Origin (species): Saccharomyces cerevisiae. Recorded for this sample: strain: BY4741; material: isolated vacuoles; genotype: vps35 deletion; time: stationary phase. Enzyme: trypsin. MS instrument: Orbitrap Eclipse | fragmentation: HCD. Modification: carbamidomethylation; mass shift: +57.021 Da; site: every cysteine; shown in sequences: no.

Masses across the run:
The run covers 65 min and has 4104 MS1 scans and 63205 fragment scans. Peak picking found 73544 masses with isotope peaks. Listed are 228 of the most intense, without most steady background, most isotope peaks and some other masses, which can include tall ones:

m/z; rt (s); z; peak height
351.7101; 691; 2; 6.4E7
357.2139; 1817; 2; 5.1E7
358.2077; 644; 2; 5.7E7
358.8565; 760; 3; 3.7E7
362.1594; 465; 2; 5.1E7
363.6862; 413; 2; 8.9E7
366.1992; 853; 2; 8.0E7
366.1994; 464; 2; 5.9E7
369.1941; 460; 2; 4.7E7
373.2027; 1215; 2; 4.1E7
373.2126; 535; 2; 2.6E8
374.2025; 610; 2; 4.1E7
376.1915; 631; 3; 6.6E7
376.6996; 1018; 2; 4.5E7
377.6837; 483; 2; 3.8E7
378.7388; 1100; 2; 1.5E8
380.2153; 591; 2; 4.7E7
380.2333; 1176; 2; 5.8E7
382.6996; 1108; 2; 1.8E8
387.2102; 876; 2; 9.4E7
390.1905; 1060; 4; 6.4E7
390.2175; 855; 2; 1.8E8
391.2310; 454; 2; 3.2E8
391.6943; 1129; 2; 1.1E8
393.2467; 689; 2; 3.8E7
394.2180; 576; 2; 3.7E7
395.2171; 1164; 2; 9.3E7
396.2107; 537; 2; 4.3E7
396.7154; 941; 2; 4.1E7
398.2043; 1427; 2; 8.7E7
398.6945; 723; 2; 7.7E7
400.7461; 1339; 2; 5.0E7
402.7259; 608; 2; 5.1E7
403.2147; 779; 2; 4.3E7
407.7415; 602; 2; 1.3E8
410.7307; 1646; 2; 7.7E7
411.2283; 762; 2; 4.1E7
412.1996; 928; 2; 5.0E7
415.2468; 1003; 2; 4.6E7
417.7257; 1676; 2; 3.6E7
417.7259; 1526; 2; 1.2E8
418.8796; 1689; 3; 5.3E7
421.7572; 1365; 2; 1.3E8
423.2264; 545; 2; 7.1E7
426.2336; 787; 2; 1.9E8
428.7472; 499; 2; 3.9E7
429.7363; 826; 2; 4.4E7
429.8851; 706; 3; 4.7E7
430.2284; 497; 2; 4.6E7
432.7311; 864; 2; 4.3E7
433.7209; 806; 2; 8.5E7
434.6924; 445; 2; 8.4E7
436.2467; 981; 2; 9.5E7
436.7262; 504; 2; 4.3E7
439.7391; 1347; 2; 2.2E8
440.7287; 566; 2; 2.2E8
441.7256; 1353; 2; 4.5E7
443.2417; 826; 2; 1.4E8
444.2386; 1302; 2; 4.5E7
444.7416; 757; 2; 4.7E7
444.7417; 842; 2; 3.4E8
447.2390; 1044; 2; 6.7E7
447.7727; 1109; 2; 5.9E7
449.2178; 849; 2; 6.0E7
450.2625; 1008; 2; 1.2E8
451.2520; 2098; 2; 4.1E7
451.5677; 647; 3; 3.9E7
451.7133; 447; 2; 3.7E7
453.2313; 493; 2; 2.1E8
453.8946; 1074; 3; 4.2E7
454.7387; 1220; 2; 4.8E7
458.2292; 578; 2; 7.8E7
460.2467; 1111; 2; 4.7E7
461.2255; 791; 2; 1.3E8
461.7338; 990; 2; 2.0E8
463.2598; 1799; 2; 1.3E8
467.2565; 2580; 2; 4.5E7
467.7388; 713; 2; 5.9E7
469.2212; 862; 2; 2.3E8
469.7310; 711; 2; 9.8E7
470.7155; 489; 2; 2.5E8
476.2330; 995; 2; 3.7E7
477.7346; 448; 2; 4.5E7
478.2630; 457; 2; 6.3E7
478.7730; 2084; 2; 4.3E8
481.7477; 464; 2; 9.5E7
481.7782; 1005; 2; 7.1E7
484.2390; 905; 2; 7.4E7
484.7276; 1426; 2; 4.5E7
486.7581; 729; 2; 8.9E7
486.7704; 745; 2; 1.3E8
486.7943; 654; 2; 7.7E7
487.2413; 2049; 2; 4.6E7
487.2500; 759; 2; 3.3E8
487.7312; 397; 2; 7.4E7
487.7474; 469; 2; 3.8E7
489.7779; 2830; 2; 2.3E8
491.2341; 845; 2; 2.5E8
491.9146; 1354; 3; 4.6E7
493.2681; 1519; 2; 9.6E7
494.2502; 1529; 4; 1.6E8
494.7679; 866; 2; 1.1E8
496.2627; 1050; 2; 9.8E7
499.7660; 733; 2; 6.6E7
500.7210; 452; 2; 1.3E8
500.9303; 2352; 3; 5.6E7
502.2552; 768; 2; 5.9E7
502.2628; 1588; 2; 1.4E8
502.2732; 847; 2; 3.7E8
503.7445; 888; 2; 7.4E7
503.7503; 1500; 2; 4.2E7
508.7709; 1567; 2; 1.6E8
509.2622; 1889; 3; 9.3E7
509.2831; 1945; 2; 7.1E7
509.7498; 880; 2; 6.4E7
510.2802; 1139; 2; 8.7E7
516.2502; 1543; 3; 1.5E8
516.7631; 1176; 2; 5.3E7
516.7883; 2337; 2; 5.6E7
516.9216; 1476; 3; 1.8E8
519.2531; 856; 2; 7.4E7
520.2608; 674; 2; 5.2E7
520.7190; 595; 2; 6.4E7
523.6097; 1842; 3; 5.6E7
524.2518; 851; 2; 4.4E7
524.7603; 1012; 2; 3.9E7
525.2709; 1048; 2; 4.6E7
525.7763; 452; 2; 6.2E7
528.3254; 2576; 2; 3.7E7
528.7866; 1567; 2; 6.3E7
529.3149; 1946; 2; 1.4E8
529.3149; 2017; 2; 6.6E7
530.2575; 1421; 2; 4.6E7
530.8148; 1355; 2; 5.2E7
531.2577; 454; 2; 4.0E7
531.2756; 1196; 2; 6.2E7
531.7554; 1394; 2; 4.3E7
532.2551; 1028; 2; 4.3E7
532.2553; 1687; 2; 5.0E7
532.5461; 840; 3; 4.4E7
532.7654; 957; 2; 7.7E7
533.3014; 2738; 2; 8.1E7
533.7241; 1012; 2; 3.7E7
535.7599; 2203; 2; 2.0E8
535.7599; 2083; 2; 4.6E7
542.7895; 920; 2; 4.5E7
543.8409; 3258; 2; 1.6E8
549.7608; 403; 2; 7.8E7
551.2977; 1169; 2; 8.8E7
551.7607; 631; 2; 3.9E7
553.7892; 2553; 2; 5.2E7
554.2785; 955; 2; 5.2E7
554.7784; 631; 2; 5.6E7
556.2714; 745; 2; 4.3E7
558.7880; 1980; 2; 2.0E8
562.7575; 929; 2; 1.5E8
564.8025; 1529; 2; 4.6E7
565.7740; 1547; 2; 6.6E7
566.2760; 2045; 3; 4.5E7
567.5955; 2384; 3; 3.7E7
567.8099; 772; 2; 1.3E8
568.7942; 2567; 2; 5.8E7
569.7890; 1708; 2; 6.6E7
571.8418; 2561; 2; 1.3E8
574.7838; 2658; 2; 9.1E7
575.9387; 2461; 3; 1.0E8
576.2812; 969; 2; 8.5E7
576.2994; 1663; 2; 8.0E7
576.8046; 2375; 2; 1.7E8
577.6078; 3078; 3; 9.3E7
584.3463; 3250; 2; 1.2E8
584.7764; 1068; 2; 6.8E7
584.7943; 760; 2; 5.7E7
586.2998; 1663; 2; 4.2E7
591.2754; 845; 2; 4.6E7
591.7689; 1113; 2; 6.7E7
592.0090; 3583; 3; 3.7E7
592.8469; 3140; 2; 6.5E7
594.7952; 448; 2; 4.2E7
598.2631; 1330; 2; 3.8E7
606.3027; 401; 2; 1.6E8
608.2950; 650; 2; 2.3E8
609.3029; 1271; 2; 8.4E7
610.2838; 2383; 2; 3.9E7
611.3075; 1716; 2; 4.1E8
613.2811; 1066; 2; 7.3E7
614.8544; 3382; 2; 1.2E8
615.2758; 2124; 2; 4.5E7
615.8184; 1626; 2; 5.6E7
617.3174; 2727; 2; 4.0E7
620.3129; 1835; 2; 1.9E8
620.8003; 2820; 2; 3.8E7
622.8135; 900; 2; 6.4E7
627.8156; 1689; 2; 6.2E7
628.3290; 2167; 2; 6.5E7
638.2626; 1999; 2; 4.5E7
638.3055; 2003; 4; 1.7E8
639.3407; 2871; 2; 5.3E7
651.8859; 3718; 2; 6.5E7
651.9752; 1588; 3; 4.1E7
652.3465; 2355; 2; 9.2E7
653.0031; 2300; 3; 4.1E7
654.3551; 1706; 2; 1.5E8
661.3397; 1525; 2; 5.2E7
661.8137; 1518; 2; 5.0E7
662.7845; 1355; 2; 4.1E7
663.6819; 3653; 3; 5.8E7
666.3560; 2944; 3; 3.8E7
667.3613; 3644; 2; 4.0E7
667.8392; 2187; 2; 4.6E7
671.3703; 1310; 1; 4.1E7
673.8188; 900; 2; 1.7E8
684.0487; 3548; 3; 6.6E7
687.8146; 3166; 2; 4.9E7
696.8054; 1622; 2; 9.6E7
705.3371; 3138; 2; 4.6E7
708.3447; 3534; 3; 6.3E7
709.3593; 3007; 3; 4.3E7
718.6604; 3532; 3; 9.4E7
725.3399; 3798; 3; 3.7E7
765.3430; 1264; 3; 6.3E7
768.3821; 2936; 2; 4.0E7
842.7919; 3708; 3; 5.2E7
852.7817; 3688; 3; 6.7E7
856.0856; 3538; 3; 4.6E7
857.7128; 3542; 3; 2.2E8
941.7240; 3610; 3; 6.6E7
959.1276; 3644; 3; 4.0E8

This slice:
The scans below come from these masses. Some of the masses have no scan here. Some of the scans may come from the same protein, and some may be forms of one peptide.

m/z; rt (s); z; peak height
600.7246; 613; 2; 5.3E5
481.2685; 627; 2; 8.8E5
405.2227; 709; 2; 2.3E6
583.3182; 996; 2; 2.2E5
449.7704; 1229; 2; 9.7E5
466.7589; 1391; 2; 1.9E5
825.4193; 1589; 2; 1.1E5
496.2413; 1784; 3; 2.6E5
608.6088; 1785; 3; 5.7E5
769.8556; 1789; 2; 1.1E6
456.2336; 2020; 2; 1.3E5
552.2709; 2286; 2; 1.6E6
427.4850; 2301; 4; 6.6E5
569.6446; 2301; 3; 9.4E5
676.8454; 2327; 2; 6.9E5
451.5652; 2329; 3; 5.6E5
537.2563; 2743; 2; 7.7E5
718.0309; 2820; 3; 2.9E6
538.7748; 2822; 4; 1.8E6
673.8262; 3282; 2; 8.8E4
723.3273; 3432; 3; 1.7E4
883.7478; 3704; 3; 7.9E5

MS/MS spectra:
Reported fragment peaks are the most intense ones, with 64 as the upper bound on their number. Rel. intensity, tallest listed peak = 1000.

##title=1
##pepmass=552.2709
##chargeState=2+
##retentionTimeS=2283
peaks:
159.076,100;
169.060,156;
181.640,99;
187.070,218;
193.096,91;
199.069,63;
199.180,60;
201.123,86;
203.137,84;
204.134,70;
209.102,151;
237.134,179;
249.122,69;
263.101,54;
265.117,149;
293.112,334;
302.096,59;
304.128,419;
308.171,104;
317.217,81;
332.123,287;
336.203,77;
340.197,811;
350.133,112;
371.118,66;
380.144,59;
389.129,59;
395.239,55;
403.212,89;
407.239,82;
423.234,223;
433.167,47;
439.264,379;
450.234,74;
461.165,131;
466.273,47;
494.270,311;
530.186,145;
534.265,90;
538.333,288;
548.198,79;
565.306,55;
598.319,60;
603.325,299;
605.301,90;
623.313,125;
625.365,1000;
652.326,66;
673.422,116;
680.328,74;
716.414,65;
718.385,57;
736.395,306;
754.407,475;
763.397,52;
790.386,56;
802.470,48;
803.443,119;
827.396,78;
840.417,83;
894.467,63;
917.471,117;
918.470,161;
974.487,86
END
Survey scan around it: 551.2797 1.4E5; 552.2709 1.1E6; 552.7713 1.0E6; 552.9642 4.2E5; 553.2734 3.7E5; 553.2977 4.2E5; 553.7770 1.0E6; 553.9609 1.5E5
Peak assignments: 203.137 [y2+], 340.197 [y3+], 439.264 [y4+], 538.333 [y5+], 625.365 [y6+], 754.407 [y7+], 917.471 [y8+], 974.487 [y9+], 187.070 [b2+], 350.133 [b3+], 736.395 [y7-H2O+], 450.234 [y8-H2O++], 169.060 [b2-H2O+], 332.123 [b3-H2O+], 461.165 [b4-H2O+], 548.198 [b5-H2O+], 159.076 [a2+], 209.102 [HA internal], 237.134 [VH internal], 265.117 [YE-CO internal], 293.112 [YE internal], 308.171 [VHA internal], 336.203 [VVH internal], 380.144 [YES internal], 407.239 [VVHA internal], 423.234 [SVVH internal]
Interpretation: EGYESVVHAL
Reliability: secure, 99%
Protein: Phosphatidylinositol-3-phosphatase SAC1 (SAC1, P32368)

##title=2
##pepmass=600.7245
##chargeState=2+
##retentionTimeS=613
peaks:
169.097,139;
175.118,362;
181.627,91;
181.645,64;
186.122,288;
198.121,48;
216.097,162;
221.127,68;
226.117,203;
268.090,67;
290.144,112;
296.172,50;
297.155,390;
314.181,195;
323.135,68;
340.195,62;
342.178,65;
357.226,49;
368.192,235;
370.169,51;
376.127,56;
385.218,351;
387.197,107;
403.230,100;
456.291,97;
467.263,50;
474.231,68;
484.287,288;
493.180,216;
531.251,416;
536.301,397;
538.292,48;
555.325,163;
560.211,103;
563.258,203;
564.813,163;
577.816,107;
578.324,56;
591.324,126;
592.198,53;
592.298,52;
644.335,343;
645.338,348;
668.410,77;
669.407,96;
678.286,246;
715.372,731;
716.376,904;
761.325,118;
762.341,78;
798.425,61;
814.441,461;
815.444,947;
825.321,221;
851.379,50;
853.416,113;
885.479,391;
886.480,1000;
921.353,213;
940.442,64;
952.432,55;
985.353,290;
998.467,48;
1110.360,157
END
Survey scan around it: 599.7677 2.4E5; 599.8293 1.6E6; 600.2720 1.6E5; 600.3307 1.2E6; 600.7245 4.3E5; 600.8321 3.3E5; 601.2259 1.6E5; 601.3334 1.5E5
Peak assignments: 175.118 [y1+], 290.144 [y2+], 403.230 [y3+], 563.258 [y4+], 678.286 [y5+], 825.321 [y6+], 985.353 [y7+], 493.180 [y7++], 216.097 [b2+], 376.127 [b3+], 385.218 [y3-H2O+], 761.325 [y6-CH4SO+], 921.353 [y7-CH4SO+]
Interpretation: TNCM[+15.9949]DCLDR
Reliability: secure, 99%
Protein: Phosphatidylinositol-3-phosphatase SAC1 (SAC1, P32368)

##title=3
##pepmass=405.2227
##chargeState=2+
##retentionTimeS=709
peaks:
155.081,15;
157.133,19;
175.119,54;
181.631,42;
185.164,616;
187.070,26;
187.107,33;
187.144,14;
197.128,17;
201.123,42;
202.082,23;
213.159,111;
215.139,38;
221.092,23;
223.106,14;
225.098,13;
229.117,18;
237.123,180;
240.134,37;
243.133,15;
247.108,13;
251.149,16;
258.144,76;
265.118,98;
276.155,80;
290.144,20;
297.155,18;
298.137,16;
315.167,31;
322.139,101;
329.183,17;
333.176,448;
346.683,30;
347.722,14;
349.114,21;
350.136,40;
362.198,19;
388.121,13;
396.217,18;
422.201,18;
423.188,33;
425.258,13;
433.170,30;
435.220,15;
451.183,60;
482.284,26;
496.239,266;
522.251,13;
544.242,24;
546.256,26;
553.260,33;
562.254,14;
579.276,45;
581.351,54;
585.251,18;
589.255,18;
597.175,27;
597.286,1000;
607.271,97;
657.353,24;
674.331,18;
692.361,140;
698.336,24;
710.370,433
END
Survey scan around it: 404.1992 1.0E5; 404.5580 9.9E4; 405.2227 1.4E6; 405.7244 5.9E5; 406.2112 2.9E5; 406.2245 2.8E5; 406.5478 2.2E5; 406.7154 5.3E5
Peak assignments: 276.155 [y2+], 333.176 [y3+], 496.239 [y4+], 597.286 [y5+], 710.370 [y6+], 213.159 [b2+], 258.144 [y2-H2O+], 315.167 [y3-H2O+], 579.276 [y5-H2O+], 290.144 [y5-H2O++], 692.361 [y6-H2O+], 346.683 [y6-H2O++], 185.164 [a2+], 396.217 [p-H2O++], 187.070 [GE internal], 187.144 [LT-CO internal], 197.128 [LT-H2O internal], 215.139 [LT internal], 221.092 [YG internal], 237.123 [TY-CO internal], 247.108 [TY-H2O internal], 265.118 [TY internal], 322.139 [TYG internal], 350.136 [YGE internal], 435.220 [LTYG internal], 451.183 [TYGE internal]
Interpretation: VLTYGEK
Reliability: secure, 99%
Protein: Myo-inositol transporter 1 (ITR1, P30605) (or a close relative)

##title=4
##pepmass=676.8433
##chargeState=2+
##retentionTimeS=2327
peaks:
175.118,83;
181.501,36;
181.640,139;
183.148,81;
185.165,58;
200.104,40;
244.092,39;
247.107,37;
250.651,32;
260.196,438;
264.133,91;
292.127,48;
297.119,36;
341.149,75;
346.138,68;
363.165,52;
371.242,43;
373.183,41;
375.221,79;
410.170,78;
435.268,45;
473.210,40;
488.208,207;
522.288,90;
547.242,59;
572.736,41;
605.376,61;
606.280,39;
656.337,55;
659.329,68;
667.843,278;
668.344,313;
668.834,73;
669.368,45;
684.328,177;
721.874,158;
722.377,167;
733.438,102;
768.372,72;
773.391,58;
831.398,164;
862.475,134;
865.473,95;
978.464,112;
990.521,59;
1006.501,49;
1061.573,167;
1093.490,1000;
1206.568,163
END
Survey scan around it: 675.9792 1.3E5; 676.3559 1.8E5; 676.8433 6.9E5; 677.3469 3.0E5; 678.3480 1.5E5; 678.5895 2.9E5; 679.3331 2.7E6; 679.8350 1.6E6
Peak assignments: 260.196 [y2+], 375.221 [y3+], 522.288 [y4+], 669.368 [y5+], 865.473 [y7+], 373.183 [b3+], 488.208 [b4+], 684.328 [b6+], 831.398 [b7+], 978.464 [b8+], 1093.490 [b9+], 547.242 [b9++], 1206.568 [b10+], 656.337 [a6+], 667.843 [p-H2O++], 410.170 [FFD internal], 668.344 [p-H2O++ M+1]
Interpretation: SERDPVFFDLK
Reliability: secure, 99%
Protein: Nitrogen permease regulator 2 (NPR2, P39923)

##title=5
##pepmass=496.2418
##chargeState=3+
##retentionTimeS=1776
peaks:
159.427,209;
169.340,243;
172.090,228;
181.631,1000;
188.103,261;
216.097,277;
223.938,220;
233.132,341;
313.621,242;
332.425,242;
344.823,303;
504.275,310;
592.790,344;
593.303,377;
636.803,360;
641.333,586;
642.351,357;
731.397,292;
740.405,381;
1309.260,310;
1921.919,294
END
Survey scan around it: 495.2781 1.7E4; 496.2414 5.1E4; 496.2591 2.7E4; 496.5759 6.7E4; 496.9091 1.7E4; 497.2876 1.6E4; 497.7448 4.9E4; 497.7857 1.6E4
Peak assignments: no assignments
Interpretation: no peptide assigned

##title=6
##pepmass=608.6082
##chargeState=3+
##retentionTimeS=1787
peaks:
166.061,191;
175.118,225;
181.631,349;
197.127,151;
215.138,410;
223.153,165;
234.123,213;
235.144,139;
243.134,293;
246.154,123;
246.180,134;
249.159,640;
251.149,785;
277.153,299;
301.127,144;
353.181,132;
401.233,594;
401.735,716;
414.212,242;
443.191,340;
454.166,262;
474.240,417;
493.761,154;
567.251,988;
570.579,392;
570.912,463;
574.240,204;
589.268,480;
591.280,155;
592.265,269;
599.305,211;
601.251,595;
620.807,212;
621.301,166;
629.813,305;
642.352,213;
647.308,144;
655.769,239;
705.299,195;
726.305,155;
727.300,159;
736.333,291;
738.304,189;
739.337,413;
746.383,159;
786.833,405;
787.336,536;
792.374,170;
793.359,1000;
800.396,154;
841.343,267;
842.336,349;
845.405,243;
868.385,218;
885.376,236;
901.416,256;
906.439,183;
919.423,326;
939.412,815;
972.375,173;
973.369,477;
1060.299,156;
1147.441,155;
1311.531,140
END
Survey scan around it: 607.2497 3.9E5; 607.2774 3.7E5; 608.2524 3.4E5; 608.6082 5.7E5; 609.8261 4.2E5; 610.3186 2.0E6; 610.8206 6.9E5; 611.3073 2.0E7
Peak assignments: 175.118 [y1+], 601.251 [y4+], 301.127 [y4++], 738.304 [y5+], 885.376 [y6+], 443.191 [y6++], 574.240 [y8++], 655.769 [y9++], 705.299 [y10++], 786.833 [y11++], 570.579 [y12+++], 251.149 [b2+], 414.212 [b3+], 223.153 [a2+], 570.912 [y12+++ M+1], 787.336 [y11++ M+1]
Interpretation: IHYVYFDFHHECR selected as M+1
Reliability: secure, 99%
Protein: Phosphatidylinositol-3-phosphatase SAC1 (SAC1, P32368)

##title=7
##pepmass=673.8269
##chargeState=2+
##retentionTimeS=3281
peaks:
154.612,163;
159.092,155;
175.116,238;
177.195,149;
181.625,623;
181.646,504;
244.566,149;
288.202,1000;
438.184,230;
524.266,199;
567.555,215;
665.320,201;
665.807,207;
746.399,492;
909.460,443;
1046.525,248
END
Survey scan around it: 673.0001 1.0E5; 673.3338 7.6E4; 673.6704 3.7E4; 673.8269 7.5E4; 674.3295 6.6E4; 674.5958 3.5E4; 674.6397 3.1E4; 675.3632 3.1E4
Peak assignments: 175.116 [y1+], 288.202 [y2+], 746.399 [y6+], 909.460 [y7+], 1046.525 [y8+], 438.184 [b3+], 665.320 [p-NH3++], 159.092 [imm W]
Interpretation: WNHYLTEDLR
Reliability: secure, 99%
Protein: Phosphatidylinositol-3-phosphatase SAC1 (SAC1, P32368)

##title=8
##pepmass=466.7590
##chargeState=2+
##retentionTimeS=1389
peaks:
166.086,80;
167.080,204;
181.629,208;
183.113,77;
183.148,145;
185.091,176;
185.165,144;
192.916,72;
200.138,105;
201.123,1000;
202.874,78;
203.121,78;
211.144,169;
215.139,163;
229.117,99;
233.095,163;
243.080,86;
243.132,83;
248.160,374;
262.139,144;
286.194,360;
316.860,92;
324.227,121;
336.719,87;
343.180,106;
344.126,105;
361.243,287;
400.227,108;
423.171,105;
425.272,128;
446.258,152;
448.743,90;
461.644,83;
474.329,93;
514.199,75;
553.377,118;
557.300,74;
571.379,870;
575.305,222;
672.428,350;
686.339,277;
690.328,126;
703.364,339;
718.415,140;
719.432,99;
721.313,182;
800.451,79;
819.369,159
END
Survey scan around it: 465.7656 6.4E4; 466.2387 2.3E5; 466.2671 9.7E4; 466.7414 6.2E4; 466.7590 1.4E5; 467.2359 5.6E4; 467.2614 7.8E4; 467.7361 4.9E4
Peak assignments: 248.160 [y2+], 361.243 [y3+], 474.329 [y4+], 571.379 [y5+], 286.194 [y5++], 672.428 [y6+], 336.719 [y6++], 553.377 [y5-H2O+], 243.080 [b2-H2O+], 344.126 [b3-H2O+], 233.095 [a2+], 324.227 [PII internal]
Interpretation: EMTPIITK
Reliability: secure, 99%
Protein: Nitrogen permease regulator 2 (NPR2, P39923)

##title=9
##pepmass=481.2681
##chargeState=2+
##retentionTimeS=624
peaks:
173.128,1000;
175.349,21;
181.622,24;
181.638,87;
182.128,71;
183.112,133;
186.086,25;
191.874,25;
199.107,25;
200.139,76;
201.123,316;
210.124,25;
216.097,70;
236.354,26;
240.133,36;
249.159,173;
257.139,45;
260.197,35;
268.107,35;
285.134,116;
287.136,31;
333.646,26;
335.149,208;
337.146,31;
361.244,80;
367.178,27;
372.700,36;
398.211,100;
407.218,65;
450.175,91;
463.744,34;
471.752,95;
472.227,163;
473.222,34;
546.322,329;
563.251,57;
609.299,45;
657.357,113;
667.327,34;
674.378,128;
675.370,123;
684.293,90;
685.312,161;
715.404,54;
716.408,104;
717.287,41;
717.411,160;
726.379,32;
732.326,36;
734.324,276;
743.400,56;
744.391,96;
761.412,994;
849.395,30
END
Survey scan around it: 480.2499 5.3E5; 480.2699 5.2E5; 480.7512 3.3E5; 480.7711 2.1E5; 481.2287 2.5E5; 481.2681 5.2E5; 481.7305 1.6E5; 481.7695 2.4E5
Peak assignments: 260.197 [y2+], 361.244 [y3+], 546.322 [y5+], 674.378 [y6+], 761.412 [y7+], 201.123 [b2+], 657.357 [y6-NH3+], 743.400 [y7-H2O+], 744.391 [y7-NH3+], 372.700 [y7-NH3++], 183.112 [b2-H2O+], 685.312 [b7-NH3+], 173.128 [a2+], 186.086 [QG internal], 216.097 [SQ internal], 287.136 [GQT internal]
Interpretation: SLSQGQTLK
Reliability: secure, 99%
Protein: Nitrogen permease regulator 2 (NPR2, P39923)

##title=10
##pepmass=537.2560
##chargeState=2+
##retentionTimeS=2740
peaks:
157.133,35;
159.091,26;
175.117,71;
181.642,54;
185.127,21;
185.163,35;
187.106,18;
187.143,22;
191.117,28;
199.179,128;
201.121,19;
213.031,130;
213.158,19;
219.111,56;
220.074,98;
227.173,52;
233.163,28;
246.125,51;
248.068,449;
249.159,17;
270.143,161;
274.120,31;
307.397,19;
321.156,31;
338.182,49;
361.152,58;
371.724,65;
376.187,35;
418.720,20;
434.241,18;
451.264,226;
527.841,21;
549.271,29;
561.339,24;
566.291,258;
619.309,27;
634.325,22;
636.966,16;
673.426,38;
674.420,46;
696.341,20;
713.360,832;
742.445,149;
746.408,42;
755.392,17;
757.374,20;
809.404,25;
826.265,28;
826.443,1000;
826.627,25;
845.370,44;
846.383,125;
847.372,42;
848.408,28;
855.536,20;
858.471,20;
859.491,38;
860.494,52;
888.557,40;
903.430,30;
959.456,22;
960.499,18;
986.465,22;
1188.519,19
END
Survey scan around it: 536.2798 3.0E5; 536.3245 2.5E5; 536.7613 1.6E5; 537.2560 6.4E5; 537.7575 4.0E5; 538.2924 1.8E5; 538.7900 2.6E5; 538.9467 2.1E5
Peak assignments: 175.117 [y1+], 338.182 [y2+], 451.264 [y3+], 566.291 [y4+], 713.360 [y5+], 826.443 [y6+], 986.465 [y7+], 248.068 [b2+], 361.152 [b3+], 321.156 [y2-NH3+], 434.241 [y3-NH3+], 549.271 [y4-NH3+], 696.341 [y5-NH3+], 220.074 [a2+], 246.125 [CL-CO internal], 274.120 [CL internal], 376.187 [LFD internal]
Interpretation: SCLFDLYR
Reliability: secure, 99%
Protein: Nitrogen permease regulator 2 (NPR2, P39923)

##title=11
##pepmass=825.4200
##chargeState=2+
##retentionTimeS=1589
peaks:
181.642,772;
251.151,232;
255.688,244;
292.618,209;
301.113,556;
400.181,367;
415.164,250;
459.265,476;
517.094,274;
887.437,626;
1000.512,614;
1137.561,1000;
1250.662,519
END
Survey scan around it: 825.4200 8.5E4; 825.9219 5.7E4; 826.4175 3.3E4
Peak assignments: 459.265 [y4+], 887.437 [y8+], 1000.512 [y9+], 1137.561 [y10+], 1250.662 [y11+], 301.113 [b3+], 400.181 [b4+], 251.151 [IH internal]
Interpretation: NDAVIHLANQDQGVR
Reliability: probable, 90%
Protein: Phosphatidylinositol-3-phosphatase SAC1 (SAC1, P32368)

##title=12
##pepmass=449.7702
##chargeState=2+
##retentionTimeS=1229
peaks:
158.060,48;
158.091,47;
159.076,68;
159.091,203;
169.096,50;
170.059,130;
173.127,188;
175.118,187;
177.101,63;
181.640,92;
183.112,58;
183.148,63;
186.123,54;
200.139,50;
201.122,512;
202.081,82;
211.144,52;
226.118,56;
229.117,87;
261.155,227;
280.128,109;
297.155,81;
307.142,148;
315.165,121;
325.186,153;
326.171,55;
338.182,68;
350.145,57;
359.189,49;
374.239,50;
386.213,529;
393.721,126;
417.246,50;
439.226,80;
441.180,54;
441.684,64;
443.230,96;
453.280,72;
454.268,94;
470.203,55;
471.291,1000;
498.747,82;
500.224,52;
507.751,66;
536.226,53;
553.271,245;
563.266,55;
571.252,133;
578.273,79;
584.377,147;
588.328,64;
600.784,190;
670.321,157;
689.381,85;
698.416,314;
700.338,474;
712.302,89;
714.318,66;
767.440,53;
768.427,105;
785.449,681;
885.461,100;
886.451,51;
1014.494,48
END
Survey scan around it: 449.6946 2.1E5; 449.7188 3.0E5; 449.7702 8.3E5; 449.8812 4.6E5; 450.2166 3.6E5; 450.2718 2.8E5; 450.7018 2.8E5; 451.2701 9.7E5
Peak assignments: 261.155 [y2+], 374.239 [y3+], 471.291 [y4+], 584.377 [y5+], 698.416 [y6+], 785.449 [y7+], 201.122 [b2+], 315.165 [b3+], 453.280 [y4-H2O+], 454.268 [y4-NH3+], 767.440 [y7-H2O+], 768.427 [y7-NH3+], 183.112 [b2-H2O+], 297.155 [b3-H2O+], 173.127 [a2+], 183.148 [LP-CO internal], 202.081 [SN internal], 211.144 [LP internal], 325.186 [NLP internal]
Interpretation: ISNLPLNK
Reliability: secure, 99%
Protein: Nitrogen permease regulator 2 (NPR2, P39923)

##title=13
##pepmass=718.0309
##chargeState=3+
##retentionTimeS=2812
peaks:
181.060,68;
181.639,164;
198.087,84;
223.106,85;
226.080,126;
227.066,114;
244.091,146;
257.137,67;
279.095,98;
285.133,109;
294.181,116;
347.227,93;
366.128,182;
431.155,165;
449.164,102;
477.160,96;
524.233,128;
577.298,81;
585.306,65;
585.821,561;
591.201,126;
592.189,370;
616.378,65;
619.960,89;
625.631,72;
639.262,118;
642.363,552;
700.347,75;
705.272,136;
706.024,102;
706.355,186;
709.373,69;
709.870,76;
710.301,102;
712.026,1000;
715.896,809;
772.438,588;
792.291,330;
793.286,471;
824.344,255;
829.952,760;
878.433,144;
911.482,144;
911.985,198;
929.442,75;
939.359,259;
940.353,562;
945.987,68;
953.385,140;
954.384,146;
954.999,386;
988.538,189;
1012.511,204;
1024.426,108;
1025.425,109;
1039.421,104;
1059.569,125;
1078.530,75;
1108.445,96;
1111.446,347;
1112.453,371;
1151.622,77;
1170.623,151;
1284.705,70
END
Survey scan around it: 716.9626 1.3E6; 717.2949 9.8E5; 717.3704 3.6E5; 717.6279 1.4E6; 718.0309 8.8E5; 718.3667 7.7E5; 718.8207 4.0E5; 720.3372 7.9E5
Peak assignments: 347.227 [y3+], 1170.623 [y11+], 585.821 [y11++], 642.363 [y12++], 715.896 [y13++], 772.438 [y14++], 829.952 [y15++], 911.482 [y16++], 954.999 [y17++], 1012.511 [y18++], 244.091 [b2+], 945.987 [y17-H2O++], 226.080 [b2-H2O+], 227.066 [b2-NH3+], 477.160 [b4-NH3+], 591.201 [b5-H2O+], 592.189 [b5-NH3+], 705.272 [b6-NH3+], 712.026 [p-H2O+++], 279.095 [YD internal], 366.128 [DSY internal], 911.985 [y16++ M+1]
Interpretation: QDSYDLFLGGFRPHTASIK
Reliability: secure, 99%
Protein: Phosphatidylinositol-3-phosphatase SAC1 (SAC1, P32368)

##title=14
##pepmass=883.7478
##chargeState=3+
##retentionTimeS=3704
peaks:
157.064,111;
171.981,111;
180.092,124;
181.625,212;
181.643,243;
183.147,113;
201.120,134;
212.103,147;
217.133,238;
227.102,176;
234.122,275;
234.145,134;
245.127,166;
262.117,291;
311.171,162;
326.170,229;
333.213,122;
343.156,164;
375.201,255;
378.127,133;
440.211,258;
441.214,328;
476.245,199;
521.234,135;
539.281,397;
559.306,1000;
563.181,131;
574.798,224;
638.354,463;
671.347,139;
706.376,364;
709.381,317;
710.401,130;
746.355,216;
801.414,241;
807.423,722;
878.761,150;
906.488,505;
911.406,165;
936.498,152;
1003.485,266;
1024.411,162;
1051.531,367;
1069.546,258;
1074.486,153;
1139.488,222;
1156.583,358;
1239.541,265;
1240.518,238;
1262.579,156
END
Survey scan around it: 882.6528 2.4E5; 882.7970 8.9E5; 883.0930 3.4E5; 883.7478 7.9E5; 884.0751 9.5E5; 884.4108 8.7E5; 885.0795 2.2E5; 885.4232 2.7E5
Peak assignments: 234.145 [y2+], 333.213 [y3+], 559.306 [y5+], 706.376 [y6+], 807.423 [y7+], 906.488 [y8+], 1069.546 [y9+], 1156.583 [y10+], 262.117 [b2+], 375.201 [b3+], 476.245 [b4+], 801.414 [b7+], 1003.485 [b9+], 1051.531 [y9-H2O+], 234.122 [a2+], 217.133 [FP-CO internal], 227.102 [PE internal], 245.127 [FP internal], 326.170 [DPL internal]
Interpretation: NFLTDPLMASDCQSYVTFPEVSK
Reliability: probable, 90%
Protein: Nitrogen permease regulator 2 (NPR2, P39923)

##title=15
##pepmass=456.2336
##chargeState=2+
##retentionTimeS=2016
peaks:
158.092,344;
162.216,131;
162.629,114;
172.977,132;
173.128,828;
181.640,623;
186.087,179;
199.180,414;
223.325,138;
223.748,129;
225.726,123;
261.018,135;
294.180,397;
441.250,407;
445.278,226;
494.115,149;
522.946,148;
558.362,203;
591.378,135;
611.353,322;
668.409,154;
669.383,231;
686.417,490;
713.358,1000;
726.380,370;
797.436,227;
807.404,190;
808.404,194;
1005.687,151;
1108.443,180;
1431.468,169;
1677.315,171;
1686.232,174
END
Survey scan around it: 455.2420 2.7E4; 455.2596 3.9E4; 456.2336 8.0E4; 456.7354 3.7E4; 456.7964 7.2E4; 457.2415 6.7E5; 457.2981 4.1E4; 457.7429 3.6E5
Peak assignments: 294.180 [y2+], 441.250 [y3+], 611.353 [y5+], 726.380 [y6+], 186.087 [b2+], 158.092 [a2+]
Interpretation: NADGIFFK
Reliability: secure, 98%
Protein: Phosphatidylinositol-3-phosphatase SAC1 (SAC1, P32368)

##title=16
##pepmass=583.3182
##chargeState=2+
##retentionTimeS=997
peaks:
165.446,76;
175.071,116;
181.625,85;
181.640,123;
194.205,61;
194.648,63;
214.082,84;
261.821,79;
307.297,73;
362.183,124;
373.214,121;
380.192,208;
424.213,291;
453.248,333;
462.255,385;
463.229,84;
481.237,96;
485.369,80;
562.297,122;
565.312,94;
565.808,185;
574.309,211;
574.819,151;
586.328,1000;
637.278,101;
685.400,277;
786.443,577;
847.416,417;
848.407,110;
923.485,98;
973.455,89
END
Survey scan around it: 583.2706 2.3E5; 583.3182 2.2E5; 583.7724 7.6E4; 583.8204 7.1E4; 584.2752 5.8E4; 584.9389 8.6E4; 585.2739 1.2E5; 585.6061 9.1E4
Peak assignments: 586.328 [y5+], 685.400 [y6+], 786.443 [y7+], 462.255 [y8++], 380.192 [b3+], 481.237 [b4+], 453.248 [y8-H2O++], 362.183 [b3-H2O+], 463.229 [b4-H2O+], 562.297 [b5-H2O+], 574.309 [p-H2O++]
Interpretation: ELHTVPSNLR
Reliability: probable, 90%
Protein: Myo-inositol transporter 1 (ITR1, P30605)

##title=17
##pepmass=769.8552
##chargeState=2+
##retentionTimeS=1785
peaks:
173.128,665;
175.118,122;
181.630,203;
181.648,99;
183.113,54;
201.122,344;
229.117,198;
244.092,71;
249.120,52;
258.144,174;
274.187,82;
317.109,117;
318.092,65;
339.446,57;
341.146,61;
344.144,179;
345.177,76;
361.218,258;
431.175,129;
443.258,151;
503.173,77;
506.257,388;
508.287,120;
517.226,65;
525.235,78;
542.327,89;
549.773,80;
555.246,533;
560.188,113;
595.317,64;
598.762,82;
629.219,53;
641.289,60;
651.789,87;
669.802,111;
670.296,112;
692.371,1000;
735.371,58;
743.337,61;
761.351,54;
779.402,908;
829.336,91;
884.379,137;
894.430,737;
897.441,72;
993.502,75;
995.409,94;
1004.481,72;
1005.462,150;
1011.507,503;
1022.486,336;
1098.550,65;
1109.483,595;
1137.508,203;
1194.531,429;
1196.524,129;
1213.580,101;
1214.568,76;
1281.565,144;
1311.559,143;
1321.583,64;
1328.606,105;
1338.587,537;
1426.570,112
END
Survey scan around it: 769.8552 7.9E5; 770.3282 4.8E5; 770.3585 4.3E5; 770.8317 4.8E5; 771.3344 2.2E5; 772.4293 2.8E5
Peak assignments: 175.118 [y1+], 274.187 [y2+], 361.218 [y3+], 508.287 [y4+], 595.317 [y5+], 692.371 [y6+], 779.402 [y7+], 894.430 [y8+], 1022.486 [y9+], 1137.508 [y10+], 1194.531 [y11+], 1281.565 [y12+], 641.289 [y12++], 1338.587 [y13+], 669.802 [y13++], 201.122 [b2+], 258.144 [b3+], 345.177 [b4+], 517.226 [b6+], 1004.481 [y9-H2O+], 1005.462 [y9-NH3+], 183.113 [b2-H2O+], 829.336 [b9-H2O+], 173.128 [a2+], 244.092 [DQ internal], 317.109 [GSGD internal]
Interpretation: SLGSGDQDSPSFSVR
Reliability: secure, 99%
Protein: Nitrogen permease regulator 2 (NPR2, P39923)

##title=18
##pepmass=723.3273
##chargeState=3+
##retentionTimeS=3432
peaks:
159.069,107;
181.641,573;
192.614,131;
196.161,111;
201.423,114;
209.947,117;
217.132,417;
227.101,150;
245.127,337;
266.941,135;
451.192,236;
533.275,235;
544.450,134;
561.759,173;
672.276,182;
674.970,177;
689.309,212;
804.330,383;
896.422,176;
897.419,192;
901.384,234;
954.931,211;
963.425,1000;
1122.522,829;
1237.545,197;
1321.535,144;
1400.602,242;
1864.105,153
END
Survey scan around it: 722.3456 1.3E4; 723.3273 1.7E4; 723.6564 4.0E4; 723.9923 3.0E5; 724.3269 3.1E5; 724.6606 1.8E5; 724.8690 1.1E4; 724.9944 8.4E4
Peak assignments: no assignments
Interpretation: unassigned

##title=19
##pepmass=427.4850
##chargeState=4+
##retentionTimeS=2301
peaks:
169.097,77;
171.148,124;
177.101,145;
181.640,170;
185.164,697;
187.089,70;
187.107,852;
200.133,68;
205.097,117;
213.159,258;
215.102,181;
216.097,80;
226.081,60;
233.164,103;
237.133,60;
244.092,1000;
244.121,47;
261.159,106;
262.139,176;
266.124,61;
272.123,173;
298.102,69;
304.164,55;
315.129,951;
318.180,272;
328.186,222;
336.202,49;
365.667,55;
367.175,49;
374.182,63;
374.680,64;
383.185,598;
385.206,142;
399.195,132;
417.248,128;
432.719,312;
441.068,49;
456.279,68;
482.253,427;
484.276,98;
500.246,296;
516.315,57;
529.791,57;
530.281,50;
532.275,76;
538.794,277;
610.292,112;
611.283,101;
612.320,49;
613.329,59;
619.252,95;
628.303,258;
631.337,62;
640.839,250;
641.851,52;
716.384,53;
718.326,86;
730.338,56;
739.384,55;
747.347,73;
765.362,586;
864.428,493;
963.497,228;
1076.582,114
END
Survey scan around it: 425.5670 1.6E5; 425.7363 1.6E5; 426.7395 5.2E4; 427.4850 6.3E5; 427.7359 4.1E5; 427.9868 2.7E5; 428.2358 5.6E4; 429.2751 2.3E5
Peak assignments: 262.139 [y2+], 399.195 [y3+], 500.246 [y4+], 628.303 [y5+], 765.362 [y6+], 383.185 [y6++], 864.428 [y7+], 432.719 [y7++], 963.497 [y8+], 482.253 [y8++], 1076.582 [y9+], 538.794 [y9++], 640.839 [y11++], 213.159 [b2+], 328.186 [b3+], 484.276 [b5+], 631.337 [b6+], 610.292 [y5-H2O+], 747.347 [y6-H2O+], 374.182 [y6-H2O++], 529.791 [y9-H2O++], 530.281 [y9-NH3++], 613.329 [b6-H2O+], 185.164 [a2+], 456.279 [a5+], 177.101 [GF-CO internal], 187.107 [VD-CO internal], 205.097 [GF internal], 215.102 [VD internal], 233.164 [FL-CO internal], 237.133 [VH internal], 261.159 [FL internal], 266.124 [HQ internal], 272.123 [DVG internal], 304.164 [VGF internal], 318.180 [GFL internal], 336.202 [VVH internal], 417.248 [VGFL internal]
Interpretation: LVDVGFLVVHQTHDK
Reliability: secure, 99%
Protein: Phosphatidylinositol-3-phosphatase SAC1 (SAC1, P32368)

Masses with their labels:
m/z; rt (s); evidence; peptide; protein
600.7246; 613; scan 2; TNCM[+15.9949]DCLDR; SAC1
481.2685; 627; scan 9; SLSQGQTLK; NPR2
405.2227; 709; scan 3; VLTYGEK; ITR1 (or a close relative)
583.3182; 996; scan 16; ELHTVPSNLR; ITR1
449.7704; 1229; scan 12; ISNLPLNK; NPR2
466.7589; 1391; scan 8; EMTPIITK; NPR2
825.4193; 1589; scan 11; NDAVIHLANQDQGVR; SAC1
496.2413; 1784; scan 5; unlabelled; -
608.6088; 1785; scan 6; IHYVYFDFHHECR selected as M+1; SAC1
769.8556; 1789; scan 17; SLGSGDQDSPSFSVR; NPR2
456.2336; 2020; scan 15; NADGIFFK; SAC1
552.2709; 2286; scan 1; EGYESVVHAL; SAC1
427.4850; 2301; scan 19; LVDVGFLVVHQTHDK; SAC1
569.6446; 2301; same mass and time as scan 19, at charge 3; LVDVGFLVVHQTHDK; SAC1
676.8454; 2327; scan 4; SERDPVFFDLK; NPR2
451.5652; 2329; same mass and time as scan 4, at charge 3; SERDPVFFDLK; NPR2
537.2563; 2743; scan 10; SCLFDLYR; NPR2
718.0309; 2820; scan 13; QDSYDLFLGGFRPHTASIK; SAC1
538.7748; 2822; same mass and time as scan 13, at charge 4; QDSYDLFLGGFRPHTASIK; SAC1
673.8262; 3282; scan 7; WNHYLTEDLR; SAC1
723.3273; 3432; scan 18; unlabelled; -
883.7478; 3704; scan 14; NFLTDPLMASDCQSYVTFPEVSK; NPR2

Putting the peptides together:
- Scans 1, 2, 6, 7, 11, 13, 15 and 19: 8 peptides of Phosphatidylinositol-3-phosphatase SAC1 (SAC1, P32368). These scans cover residues 10-17, 25-39, 157-166, 316-325, 330-342, 390-398, 495-513 and 585-599 of its 623 residues.
- Scans 3 and 16: 2 peptides of Myo-inositol transporter 1 (ITR1, P30605). These scans cover residues 122-128 and 327-336 of its 584 residues. 1 of the peptides could also come from a close relative.
- Scans 4, 8, 9, 10, 12, 14 and 17: 7 peptides of Nitrogen permease regulator 2 (NPR2, P39923). These scans cover residues 128-138, 323-368, 436-452 and 501-508 of its 615 residues.